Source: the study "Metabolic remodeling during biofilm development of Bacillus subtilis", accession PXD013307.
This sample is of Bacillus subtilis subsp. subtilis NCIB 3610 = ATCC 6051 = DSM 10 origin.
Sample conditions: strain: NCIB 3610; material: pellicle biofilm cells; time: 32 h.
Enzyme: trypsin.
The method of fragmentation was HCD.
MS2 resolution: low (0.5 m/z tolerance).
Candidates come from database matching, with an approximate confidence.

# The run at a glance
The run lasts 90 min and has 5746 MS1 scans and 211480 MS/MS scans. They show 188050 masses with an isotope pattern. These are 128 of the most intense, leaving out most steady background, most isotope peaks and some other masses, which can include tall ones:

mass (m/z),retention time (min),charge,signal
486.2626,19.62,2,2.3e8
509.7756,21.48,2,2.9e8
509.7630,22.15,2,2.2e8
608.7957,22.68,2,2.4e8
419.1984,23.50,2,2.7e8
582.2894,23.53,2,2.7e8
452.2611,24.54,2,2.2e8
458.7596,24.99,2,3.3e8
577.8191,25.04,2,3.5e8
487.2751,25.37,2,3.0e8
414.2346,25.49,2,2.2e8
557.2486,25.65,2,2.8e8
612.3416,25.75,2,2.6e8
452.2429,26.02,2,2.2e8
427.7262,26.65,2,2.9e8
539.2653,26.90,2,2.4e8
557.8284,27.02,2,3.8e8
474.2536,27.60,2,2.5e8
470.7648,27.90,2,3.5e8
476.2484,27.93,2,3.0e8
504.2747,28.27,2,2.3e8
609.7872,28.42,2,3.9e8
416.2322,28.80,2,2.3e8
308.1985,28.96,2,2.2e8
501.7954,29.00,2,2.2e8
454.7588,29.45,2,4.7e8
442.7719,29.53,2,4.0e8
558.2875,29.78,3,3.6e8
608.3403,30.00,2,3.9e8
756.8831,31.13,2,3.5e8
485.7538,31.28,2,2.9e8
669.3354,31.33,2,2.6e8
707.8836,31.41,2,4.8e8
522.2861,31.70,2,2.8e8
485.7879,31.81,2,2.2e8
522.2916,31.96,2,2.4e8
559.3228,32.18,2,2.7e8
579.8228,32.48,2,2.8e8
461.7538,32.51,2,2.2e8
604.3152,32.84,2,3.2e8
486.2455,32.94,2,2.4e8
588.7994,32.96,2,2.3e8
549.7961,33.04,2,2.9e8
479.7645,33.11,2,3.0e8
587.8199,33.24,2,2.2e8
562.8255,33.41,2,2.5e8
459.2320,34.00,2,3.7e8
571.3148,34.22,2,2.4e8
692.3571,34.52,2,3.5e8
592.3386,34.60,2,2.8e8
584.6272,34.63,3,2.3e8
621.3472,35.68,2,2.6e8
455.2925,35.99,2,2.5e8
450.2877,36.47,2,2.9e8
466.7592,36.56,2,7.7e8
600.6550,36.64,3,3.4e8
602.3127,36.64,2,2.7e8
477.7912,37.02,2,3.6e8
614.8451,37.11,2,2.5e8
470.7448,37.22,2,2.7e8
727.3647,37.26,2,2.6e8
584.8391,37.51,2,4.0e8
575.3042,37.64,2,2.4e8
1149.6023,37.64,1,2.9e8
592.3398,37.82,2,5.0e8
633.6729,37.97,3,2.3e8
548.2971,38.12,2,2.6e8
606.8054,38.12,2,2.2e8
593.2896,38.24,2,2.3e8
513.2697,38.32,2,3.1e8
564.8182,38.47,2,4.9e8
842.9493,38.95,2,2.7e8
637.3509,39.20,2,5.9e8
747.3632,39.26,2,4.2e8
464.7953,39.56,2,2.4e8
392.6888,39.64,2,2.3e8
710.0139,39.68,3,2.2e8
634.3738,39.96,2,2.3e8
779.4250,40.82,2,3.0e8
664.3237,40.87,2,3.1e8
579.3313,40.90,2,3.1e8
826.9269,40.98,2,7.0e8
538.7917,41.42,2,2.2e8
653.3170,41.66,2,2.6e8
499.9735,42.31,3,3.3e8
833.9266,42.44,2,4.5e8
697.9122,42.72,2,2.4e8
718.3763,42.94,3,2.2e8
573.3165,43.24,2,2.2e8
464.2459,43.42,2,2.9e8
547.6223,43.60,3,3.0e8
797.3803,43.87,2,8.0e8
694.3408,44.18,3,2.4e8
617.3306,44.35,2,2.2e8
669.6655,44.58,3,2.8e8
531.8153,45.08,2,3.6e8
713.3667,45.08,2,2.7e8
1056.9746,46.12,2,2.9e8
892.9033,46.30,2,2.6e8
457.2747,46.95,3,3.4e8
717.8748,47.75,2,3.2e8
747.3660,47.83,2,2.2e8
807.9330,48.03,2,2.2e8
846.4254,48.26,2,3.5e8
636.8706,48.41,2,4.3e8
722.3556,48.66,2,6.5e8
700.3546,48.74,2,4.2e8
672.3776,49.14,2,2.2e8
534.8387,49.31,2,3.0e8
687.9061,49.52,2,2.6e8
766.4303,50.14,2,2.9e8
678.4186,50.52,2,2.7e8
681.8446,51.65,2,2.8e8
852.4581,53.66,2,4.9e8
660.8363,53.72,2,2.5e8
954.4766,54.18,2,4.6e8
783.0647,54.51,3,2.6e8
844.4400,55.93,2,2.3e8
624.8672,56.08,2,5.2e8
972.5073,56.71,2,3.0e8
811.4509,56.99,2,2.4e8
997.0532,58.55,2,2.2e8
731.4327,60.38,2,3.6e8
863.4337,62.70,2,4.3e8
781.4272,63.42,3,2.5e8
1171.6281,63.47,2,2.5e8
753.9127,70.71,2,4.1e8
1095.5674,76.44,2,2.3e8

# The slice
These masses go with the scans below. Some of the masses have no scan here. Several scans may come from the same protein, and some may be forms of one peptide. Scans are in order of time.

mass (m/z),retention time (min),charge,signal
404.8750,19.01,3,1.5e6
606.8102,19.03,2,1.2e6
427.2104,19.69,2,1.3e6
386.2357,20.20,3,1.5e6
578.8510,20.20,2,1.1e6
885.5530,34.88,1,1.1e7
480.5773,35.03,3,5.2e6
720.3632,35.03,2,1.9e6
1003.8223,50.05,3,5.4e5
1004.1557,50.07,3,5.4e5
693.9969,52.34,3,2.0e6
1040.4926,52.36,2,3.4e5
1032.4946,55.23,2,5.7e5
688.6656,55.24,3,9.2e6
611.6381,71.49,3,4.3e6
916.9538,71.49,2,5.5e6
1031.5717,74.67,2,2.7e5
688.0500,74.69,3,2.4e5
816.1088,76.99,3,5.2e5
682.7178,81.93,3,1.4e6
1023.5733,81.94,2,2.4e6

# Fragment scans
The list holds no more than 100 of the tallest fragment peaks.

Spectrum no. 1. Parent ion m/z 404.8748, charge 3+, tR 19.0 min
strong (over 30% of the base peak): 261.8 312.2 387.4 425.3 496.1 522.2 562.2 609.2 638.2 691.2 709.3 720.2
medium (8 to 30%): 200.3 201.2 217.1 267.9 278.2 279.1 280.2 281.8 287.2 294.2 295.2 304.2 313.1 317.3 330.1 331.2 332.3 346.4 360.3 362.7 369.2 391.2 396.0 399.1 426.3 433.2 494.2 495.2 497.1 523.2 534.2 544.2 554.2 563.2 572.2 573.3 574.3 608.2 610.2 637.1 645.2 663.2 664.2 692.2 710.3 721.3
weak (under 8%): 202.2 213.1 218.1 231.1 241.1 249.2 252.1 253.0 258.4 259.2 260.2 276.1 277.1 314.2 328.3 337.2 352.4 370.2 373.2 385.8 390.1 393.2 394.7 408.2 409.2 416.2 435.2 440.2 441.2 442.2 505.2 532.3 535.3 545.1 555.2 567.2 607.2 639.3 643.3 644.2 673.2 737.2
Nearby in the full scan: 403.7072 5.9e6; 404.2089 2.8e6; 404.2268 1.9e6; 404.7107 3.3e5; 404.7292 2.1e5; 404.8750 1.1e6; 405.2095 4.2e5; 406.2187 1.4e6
Best match: FREEEPIHR (confidence 0.98)
Annotated peaks:
217.1: b3++
261.8: y4++
276.1: a2
281.8: b4++
312.2: y2
408.2: y3-NH3
425.3: y3
426.3: y3 isotope
433.2: b3
522.2: y4
523.2: y4 isotope
544.2: b4-H2O
562.2: b4
563.2: b4 isotope
691.2: b5
692.2: b5 isotope

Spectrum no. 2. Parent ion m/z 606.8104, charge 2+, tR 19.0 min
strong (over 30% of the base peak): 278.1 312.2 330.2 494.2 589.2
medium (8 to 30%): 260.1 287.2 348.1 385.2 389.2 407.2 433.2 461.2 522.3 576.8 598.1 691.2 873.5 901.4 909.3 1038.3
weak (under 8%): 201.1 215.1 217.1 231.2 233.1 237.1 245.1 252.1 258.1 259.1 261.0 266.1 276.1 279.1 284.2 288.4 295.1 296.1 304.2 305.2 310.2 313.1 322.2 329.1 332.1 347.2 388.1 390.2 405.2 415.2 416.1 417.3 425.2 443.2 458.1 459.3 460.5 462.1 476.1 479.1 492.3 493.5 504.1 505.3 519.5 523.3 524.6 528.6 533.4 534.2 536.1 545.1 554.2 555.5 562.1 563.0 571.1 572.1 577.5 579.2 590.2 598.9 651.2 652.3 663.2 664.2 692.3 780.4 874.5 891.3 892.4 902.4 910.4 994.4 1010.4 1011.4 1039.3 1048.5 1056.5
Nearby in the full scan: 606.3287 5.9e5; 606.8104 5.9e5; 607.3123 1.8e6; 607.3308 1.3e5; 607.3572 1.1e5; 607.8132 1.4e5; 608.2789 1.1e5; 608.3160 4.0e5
The same neutral mass as scan 1, in a different charge state and at about the same time. Shared peaks include that scan's b3, b4, b5, y2 and y4.
Best match: FREEEPIHR (confidence 0.99)
Annotated peaks:
276.1: a2
287.2: b2-NH3
295.1: y2-NH3
304.2: b2
312.2: y2
405.2: a3
407.2: y3-H2O
416.1: b3-NH3
433.2: b3
522.3: y4
523.3: y4 isotope
534.2: a4
562.1: b4
651.2: y5
652.3: y5 isotope
691.2: b5
692.3: b5 isotope
780.4: y6
901.4: b7
902.4: b7 isotope
909.3: y7
910.4: y7 isotope
1010.4: a8

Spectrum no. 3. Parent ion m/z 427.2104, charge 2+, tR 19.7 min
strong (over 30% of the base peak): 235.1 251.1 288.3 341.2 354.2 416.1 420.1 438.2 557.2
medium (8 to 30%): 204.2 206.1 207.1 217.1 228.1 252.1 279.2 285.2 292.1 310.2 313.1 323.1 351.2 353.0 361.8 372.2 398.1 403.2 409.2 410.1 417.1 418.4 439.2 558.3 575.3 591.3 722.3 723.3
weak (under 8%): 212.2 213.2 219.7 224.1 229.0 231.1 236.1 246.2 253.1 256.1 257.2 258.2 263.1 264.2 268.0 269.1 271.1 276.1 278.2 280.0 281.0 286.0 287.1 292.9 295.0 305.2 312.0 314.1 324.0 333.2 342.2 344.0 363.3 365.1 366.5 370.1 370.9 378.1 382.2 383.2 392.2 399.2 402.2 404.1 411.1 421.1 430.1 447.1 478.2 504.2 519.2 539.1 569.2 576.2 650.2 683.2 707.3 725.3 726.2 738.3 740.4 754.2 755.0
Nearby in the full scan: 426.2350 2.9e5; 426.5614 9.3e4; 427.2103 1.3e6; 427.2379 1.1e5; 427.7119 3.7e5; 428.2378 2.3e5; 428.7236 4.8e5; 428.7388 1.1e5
Best match: MFHPHGK (confidence 0.99)
Annotated peaks:
204.2: y2
251.1: a2
279.2: b2
288.3: y5++
323.1: y3-H2O
341.2: y3
354.2: b6++
361.8: y6++
398.1: b3-H2O
399.2: b3-H2O isotope
416.1: b3
417.1: b3 isotope
418.4: precursor-H2O++
438.2: y4
439.2: y4 isotope
575.3: y5
576.2: y5 isotope
650.2: b5
707.3: b6
722.3: y6
723.3: y6 isotope

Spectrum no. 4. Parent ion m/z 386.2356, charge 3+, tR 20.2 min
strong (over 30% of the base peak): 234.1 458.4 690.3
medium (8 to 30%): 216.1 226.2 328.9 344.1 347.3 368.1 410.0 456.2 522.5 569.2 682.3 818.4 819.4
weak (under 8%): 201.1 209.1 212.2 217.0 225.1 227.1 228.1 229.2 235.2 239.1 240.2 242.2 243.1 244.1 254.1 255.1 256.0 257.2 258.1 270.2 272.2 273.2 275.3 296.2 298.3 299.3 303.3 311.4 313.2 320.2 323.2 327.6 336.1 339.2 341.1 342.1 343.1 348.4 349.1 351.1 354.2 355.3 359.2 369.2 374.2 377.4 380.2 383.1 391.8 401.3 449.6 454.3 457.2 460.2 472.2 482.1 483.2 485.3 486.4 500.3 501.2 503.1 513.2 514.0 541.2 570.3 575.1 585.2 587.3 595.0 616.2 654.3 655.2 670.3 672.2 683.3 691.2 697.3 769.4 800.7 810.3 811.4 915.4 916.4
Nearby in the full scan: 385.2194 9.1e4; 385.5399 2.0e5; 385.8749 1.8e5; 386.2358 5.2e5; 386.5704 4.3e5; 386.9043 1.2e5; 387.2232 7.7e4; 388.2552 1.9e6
Best match: IKPKDDLISK (confidence 0.99)
Annotated peaks:
216.1: y2-H2O
234.1: y2
242.2: b2
339.2: b3
347.3: y3
410.0: y7++
458.4: y8++
460.2: y4
522.5: y9++
690.3: y6
691.2: y6 isotope
697.3: b6
818.4: y7
819.4: y7 isotope
915.4: y8
916.4: y8 isotope

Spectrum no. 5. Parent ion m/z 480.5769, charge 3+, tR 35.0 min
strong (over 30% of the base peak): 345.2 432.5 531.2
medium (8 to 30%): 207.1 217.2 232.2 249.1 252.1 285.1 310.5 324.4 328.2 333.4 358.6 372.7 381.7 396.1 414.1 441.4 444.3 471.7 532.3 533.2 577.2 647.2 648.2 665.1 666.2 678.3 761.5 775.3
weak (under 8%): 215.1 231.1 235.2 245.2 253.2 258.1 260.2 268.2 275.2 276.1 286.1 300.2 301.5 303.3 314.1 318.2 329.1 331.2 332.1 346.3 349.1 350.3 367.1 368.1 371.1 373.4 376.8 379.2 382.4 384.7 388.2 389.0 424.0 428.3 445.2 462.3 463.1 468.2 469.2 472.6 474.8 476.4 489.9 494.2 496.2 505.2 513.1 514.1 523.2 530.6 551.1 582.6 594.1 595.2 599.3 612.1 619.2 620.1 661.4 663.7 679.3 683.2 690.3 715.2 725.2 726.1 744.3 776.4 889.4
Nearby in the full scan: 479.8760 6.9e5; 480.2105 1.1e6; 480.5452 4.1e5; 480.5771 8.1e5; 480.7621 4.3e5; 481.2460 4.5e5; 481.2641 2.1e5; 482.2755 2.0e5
Best match: EFHHNPFSVLGR (confidence 0.99)
Annotated peaks:
232.2: y2
328.2: y3-NH3
345.2: y3
372.7: b6-H2O++
381.7: b6++
396.1: b3-H2O
414.1: b3
444.3: y4
531.2: y5
532.3: y5 isotope
551.1: b4
665.1: b5
666.2: b5 isotope
678.3: y6
679.3: y6 isotope
775.3: y7
776.4: y7 isotope
889.4: y8

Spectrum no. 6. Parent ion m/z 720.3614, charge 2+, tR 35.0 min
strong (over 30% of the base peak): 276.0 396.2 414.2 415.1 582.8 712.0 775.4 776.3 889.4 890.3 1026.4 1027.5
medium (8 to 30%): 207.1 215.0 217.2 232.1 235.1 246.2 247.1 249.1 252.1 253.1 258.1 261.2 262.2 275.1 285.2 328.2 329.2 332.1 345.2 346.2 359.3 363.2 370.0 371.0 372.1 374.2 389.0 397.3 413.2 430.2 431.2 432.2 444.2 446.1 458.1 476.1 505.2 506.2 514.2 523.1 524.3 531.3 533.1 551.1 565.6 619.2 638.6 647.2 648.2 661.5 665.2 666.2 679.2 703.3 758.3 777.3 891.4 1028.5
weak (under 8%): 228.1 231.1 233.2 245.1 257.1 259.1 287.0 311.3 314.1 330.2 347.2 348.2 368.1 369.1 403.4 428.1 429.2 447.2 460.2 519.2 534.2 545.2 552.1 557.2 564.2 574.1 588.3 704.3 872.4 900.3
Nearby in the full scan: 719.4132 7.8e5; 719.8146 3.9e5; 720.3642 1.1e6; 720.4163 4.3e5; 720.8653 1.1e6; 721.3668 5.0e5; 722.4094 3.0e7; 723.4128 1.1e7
The same neutral mass as scan 5, in a different charge state and at about the same time. Shared peaks include scan 5's b4, b5, y2, y3, y4, y5, y7 and y8.
Best match: EFHHNPFSVLGR (confidence 0.99)
Annotated peaks:
232.1: y2
249.1: a2
345.2: y3
396.2: b3-H2O
414.2: b3
444.2: y4
514.2: y5-NH3 or y9++
523.1: a4
531.3: y5
533.1: b4-H2O
551.1: b4
552.1: b4 isotope
647.2: b5-H2O
648.2: b5-NH3
665.2: b5
775.4: y7
872.4: y8-NH3
889.4: y8
1026.4: y9

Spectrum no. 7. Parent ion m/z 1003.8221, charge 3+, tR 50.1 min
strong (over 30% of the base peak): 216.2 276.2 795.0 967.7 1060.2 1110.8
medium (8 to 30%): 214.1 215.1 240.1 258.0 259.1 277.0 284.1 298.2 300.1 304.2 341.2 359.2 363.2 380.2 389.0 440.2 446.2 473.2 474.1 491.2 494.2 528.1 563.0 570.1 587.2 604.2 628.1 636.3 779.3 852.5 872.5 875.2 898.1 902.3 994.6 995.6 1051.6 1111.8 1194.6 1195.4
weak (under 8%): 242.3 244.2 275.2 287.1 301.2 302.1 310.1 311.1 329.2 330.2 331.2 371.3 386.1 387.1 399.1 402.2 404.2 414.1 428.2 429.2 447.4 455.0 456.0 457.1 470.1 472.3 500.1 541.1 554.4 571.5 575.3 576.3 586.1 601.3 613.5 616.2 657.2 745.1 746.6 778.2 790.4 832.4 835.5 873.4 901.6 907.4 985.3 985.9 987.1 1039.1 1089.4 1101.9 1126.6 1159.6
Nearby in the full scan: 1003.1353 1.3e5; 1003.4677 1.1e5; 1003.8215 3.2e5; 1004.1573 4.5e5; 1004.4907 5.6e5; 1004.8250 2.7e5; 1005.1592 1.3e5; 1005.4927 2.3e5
Best match: SQFQIWTNAMVDTSEGNRELTNQALR (confidence 0.99)
Annotated peaks:
216.2: b2
341.2: y3-H2O
359.2: y3
363.2: b3
473.2: b4-H2O or y8++
474.1: b4-NH3
491.2: b4
587.2: b5-NH3
601.3: y5
604.2: b5
790.4: b6
795.0: y14++
852.5: y15++
902.3: y16++
967.7: y17++
1060.2: y19++
1110.8: y20++

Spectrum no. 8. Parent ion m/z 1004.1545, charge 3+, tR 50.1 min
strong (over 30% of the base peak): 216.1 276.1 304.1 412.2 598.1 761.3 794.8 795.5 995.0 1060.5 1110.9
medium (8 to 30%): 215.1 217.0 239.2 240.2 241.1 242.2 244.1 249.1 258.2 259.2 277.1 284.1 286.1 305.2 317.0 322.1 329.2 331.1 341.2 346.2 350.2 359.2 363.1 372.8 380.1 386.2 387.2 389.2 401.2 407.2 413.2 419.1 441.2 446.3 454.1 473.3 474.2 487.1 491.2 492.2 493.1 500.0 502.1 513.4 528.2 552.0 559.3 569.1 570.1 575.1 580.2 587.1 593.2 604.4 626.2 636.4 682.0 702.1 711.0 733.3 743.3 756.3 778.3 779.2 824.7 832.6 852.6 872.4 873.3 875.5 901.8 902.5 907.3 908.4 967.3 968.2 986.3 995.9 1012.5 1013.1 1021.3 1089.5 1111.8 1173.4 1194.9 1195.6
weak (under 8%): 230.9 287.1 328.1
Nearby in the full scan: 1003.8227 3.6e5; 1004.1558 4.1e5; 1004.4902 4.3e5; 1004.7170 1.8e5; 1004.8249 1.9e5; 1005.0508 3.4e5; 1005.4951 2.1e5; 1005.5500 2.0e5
Best match: SQFQIWTN[+0.9840]AMVDTSEGNRELTNQALR (confidence 0.50); else SQFQIWTNAMVDTSEGNRELTNQALR at M+1 (confidence 0.25); else SQFQIWTNAMVDTSEGN[+0.9840]RELTNQALR (confidence 0.15)
Annotated peaks, assuming the first:
216.1: b2
341.2: y3-H2O
359.2: y3
363.1: b3
474.2: b4-NH3
487.1: y4
491.2: b4
604.4: b5
794.8: y14++
852.6: y15++
1060.5: y19++
1110.9: y20++

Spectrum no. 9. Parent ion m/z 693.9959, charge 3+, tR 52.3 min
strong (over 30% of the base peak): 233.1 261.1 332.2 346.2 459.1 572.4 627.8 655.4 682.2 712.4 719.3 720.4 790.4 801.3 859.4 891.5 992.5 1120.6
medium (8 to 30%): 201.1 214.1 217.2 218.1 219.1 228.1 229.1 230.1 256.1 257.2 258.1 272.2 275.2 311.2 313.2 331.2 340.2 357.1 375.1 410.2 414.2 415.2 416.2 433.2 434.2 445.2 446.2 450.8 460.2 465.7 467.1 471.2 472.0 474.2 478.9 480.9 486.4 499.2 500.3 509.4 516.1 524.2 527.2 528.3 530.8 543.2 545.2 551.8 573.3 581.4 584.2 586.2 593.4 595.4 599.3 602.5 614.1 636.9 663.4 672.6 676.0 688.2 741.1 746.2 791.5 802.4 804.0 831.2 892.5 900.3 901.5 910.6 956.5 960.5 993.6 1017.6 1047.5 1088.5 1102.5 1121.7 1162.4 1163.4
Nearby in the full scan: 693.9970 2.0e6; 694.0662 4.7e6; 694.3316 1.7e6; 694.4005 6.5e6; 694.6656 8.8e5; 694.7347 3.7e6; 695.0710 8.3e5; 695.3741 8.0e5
Best match: M[+15.9949]LNVSEDIDFVSDHMLAK (confidence 0.99)
Annotated peaks:
218.1: y2
233.1: a2
261.1: b2
313.2: y3-H2O
331.2: y3
357.1: b3-H2O
375.1: b3
474.2: b4
524.2: y9++
543.2: b5-H2O
599.3: y5
688.2: precursor-H2O+++
801.3: y7
802.4: y7 isotope
804.0: y14++
900.3: y8 or b8-H2O
910.6: y16++
1047.5: y9
1162.4: y10
1163.4: y10 isotope

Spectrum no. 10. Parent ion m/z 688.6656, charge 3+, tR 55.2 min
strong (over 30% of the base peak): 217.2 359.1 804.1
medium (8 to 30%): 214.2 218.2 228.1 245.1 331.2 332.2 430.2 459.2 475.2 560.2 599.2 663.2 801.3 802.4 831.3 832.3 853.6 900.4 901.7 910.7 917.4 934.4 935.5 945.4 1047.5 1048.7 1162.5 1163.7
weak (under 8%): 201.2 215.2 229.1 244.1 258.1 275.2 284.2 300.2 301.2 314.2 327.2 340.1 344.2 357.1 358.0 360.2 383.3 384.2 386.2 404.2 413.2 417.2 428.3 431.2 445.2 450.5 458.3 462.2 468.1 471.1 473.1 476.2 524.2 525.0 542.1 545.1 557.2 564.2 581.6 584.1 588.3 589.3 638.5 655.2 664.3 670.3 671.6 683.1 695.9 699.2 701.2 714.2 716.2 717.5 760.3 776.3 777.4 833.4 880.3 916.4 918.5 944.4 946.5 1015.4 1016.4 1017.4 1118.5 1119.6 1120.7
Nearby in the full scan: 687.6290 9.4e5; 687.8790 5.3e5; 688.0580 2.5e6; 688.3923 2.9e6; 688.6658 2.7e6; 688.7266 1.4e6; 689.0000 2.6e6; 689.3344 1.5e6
Against scan 9, the neutral mass is about 15.99 Da lighter. Shared peaks include scan 9's y3, y5, y7, y9, y9++, y10, y14++ and y16++. Shifted by that mass: scan 9's b2 to 245.1, b3 to 359.1, b4 to 458.3.
Best match: MLNVSEDIDFVSDHMLAK (confidence 0.99)
Annotated peaks:
217.2: a2
245.1: b2
314.2: y3-NH3
331.2: y3
359.1: b3
360.2: b3 isotope
430.2: a4
445.2: y4-NH3
458.3: b4
462.2: y4
524.2: y9++
545.1: b5
599.2: y5
695.9: y12++
714.2: y6
801.3: y7
802.4: y7 isotope
804.1: y14++
853.6: y15++
900.4: y8
910.7: y16++
1047.5: y9
1162.5: y10

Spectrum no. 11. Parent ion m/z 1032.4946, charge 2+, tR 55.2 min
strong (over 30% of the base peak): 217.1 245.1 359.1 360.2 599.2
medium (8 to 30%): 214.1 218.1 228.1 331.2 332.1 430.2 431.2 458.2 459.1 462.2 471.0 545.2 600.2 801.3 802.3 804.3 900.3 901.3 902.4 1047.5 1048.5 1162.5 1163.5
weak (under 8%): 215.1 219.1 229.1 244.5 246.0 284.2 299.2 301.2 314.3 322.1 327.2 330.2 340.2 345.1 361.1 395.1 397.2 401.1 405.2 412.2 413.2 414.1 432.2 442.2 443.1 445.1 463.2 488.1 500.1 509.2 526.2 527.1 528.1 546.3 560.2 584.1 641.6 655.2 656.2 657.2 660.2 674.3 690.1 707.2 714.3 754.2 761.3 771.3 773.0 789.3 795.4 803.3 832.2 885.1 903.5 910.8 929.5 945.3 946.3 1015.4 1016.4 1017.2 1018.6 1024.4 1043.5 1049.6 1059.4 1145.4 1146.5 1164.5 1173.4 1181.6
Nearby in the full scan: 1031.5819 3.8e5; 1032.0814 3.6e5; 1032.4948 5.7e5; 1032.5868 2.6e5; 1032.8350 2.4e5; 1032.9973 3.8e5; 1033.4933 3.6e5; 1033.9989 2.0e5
Same neutral mass as scan 10, in a different charge state and at about the same time. Recurring here: scan 10's y4, y5, y6, y7, y8, y9, y10 and y14++.
Best match: MLNVSEDIDFVSDHMLAK (confidence 0.99)
Annotated peaks:
217.1: a2
218.1: y2
245.1: b2
331.2: y3
359.1: b3
360.2: b3 isotope
430.2: a4
458.2: b4
462.2: y4
463.2: y4 isotope
527.1: b5-H2O
528.1: b5-NH3
545.2: b5
599.2: y5
600.2: y5 isotope
657.2: b6-NH3
674.3: b6
714.3: y6
761.3: a7
771.3: b7-H2O
789.3: b7
801.3: y7
802.3: y7 isotope
804.3: y14++
900.3: y8
901.3: y16-H2O++
902.4: b8
903.5: b8 isotope
1047.5: y9
1162.5: y10

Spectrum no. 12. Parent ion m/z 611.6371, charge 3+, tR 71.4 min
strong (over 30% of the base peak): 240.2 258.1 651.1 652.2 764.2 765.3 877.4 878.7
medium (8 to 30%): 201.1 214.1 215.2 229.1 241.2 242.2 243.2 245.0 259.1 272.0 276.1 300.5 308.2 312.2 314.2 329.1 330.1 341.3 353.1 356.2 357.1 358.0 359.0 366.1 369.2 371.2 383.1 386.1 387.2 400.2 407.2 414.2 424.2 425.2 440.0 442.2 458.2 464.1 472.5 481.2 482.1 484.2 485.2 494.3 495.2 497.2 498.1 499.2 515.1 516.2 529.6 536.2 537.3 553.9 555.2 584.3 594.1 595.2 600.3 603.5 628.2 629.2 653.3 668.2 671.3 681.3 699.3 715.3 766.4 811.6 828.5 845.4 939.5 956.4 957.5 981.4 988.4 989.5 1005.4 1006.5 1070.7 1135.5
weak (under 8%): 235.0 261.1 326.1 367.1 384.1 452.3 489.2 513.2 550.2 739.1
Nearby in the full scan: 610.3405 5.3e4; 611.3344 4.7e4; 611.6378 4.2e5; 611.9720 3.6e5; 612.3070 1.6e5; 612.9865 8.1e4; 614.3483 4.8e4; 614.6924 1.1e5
Best match: GSIEQIAEQLLDEMEK (confidence 0.99)
Annotated peaks:
258.1: b3
276.1: y2
326.1: y5++
369.2: b4-H2O
387.2: b4
407.2: y3
515.1: b5
536.2: y4
537.3: y4 isotope
600.3: a6
603.5: y10++
628.2: b6
651.1: y5
652.2: y5 isotope
699.3: b7
764.2: y6
765.3: y6 isotope
877.4: y7
956.4: b9
1005.4: y8

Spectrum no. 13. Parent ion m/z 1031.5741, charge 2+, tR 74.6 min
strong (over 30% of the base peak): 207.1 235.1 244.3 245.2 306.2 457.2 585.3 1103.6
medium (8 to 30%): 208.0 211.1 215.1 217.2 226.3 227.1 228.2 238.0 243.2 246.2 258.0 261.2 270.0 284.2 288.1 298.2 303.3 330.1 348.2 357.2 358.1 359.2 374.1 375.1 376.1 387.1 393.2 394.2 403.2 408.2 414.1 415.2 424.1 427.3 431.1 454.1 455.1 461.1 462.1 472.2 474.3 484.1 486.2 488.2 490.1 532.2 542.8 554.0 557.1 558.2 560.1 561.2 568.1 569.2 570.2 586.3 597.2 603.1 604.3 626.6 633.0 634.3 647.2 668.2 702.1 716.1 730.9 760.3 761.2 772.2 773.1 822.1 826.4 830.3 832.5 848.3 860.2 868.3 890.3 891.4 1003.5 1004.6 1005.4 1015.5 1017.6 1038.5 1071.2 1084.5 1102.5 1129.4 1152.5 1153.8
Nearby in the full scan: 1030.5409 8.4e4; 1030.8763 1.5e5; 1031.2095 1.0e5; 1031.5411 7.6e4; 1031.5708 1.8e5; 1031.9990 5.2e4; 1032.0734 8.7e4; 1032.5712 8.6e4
Best match: SFASPLPFIVISELM[+15.9949]GIPK (confidence 0.99)
Annotated peaks:
207.1: a2
235.1: b2
244.3: y2
288.1: b3-H2O
306.2: b3
357.2: y3
375.1: b4-H2O
393.2: b4
414.1: y4
472.2: b5-H2O
490.1: b5
585.3: b6-H2O
586.3: b6-H2O isotope
603.1: b6
604.3: b6 isotope
890.3: y8
891.4: y8 isotope
1003.5: y9
1102.5: y10

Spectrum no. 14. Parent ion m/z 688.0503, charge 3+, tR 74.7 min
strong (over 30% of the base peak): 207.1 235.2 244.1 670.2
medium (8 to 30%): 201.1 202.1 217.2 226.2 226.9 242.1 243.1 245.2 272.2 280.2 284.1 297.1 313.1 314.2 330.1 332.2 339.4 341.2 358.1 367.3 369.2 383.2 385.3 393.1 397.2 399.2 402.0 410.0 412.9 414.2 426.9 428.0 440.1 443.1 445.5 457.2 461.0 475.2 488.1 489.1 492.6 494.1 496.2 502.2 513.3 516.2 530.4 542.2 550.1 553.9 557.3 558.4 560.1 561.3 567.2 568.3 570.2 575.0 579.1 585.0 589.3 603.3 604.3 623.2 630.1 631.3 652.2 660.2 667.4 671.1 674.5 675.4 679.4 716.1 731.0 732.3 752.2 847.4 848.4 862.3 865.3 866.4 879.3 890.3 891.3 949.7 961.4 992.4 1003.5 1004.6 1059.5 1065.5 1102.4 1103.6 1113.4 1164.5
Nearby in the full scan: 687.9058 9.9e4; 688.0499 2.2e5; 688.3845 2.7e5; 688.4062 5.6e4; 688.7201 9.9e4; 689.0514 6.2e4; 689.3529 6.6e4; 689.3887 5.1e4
Same neutral mass as scan 13, at another charge and at about the same time. Shared peaks include that scan's b2, b4, b6, y2, y4, y8 and y9.
Best match: SFASPLPFIVISELM[+15.9949]GIPK (confidence 0.99)
Annotated peaks:
207.1: a2
235.2: b2
244.1: y2
393.1: b4
414.2: y4
502.2: y9++
530.4: b10++
603.3: b6
674.5: y6
847.4: b8
848.4: b8 isotope
879.3: y16++
890.3: y8
891.3: y8 isotope
1003.5: y9
1004.6: y9 isotope
1059.5: b10

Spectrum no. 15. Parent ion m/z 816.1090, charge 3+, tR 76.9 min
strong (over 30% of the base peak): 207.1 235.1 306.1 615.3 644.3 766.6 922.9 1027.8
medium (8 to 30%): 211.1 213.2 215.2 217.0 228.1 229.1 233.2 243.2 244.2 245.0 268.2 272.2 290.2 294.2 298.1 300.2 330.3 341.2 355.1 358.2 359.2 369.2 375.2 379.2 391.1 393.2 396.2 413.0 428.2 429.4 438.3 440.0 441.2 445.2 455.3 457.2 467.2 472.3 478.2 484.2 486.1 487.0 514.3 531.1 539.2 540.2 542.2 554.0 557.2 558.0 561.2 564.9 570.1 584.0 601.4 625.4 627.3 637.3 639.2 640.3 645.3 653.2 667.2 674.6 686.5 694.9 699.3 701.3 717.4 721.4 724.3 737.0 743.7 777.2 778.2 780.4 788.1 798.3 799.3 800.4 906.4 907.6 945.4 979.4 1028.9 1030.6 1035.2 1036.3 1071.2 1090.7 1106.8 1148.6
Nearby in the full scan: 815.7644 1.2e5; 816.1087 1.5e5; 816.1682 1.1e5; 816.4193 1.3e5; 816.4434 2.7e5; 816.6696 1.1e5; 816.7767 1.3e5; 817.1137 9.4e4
Compared with scan 13, this peptide measures about 384.17 Da heavier. Shared peaks include scan 13's b2, b3 and b4.
Best match: SFASPLPFIVISELMGIPKEDR (confidence 0.99)
Annotated peaks:
207.1: a2
235.1: b2
290.2: y2
306.1: b3
375.2: b4-H2O
393.2: b4
615.3: y16+++
644.3: y5
645.3: y5 isotope
922.9: y16++
945.4: y8
1027.8: y18++
1071.2: y19++
1106.8: y20++

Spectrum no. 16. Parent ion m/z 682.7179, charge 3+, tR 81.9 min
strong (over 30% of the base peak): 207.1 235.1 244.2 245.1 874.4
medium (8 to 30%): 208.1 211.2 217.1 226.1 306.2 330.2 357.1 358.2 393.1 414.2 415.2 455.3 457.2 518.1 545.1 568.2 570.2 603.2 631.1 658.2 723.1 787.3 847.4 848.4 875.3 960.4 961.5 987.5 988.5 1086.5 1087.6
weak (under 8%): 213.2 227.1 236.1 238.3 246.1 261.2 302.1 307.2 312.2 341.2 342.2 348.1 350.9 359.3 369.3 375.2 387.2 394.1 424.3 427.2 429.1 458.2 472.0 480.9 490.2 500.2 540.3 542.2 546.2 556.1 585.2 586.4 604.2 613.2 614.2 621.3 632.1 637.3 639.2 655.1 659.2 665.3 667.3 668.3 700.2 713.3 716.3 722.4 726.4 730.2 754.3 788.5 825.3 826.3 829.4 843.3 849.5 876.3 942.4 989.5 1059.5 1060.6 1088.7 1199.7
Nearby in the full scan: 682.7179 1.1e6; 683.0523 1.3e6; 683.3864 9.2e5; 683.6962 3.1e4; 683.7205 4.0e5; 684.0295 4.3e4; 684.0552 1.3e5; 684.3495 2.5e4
Compared with scan 14, the neutral mass is about 16.00 Da lighter. Shared peaks include that scan's b2, b4, b6, b8, b10, y2 and y4. Shifted by that mass: scan 14's y6 to 658.2, y8 to 874.4, y9 to 987.5.
Best match: SFASPLPFIVISELMGIPK (confidence 0.99)
Annotated peaks:
207.1: a2
217.1: b2-H2O
226.1: y2-H2O
235.1: b2
244.2: y2
306.2: b3
357.1: y3
393.1: b4
394.1: b4 isotope
414.2: y4
490.2: b5
545.1: y5
585.2: b6-H2O
603.2: b6
604.2: b6 isotope
658.2: y6
659.2: y6 isotope
700.2: b7
722.4: y13++
787.3: y7
847.4: b8
874.4: y8
960.4: b9
987.5: y9
1059.5: b10
1086.5: y10
1199.7: y11

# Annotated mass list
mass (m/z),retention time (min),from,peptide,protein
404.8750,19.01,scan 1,FREEEPIHR,pksS
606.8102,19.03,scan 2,FREEEPIHR,pksS
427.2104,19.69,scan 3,MFHPHGK,pksS
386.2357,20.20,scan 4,IKPKDDLISK,pksS
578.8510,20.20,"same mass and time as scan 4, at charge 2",IKPKDDLISK,pksS
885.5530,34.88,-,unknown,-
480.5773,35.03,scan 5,EFHHNPFSVLGR,pksS
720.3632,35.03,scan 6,EFHHNPFSVLGR,pksS
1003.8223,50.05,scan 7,SQFQIWTNAMVDTSEGNRELTNQALR,pksS
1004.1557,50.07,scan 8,SQFQIWTN[+0.9840]AMVDTSEGNRELTNQALR (modification uncertain),pksS
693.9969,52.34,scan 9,M[+15.9949]LNVSEDIDFVSDHMLAK,pksS
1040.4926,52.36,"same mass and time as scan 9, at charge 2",M[+15.9949]LNVSEDIDFVSDHMLAK,pksS
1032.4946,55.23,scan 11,MLNVSEDIDFVSDHMLAK,pksS
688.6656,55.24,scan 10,MLNVSEDIDFVSDHMLAK,pksS
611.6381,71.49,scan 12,GSIEQIAEQLLDEMEK,pksS
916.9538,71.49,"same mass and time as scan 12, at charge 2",GSIEQIAEQLLDEMEK,pksS
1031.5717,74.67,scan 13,SFASPLPFIVISELM[+15.9949]GIPK,pksS
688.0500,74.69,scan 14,SFASPLPFIVISELM[+15.9949]GIPK,pksS
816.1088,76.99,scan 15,SFASPLPFIVISELMGIPKEDR,pksS
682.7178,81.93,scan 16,SFASPLPFIVISELMGIPK,pksS
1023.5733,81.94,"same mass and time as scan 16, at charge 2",SFASPLPFIVISELMGIPK,pksS

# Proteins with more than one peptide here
- Scans 1, 2, 3, 4, 5, 6, 7, 8, 9, 10, 11, 12, 13, 14, 15 and 16: 9 peptides of Polyketide biosynthesis cytochrome P450 PksS (pksS, O31785). These scans cover residues 5-32, 77-94, 120-135, 144-191 and 206-215 of its 405 residues.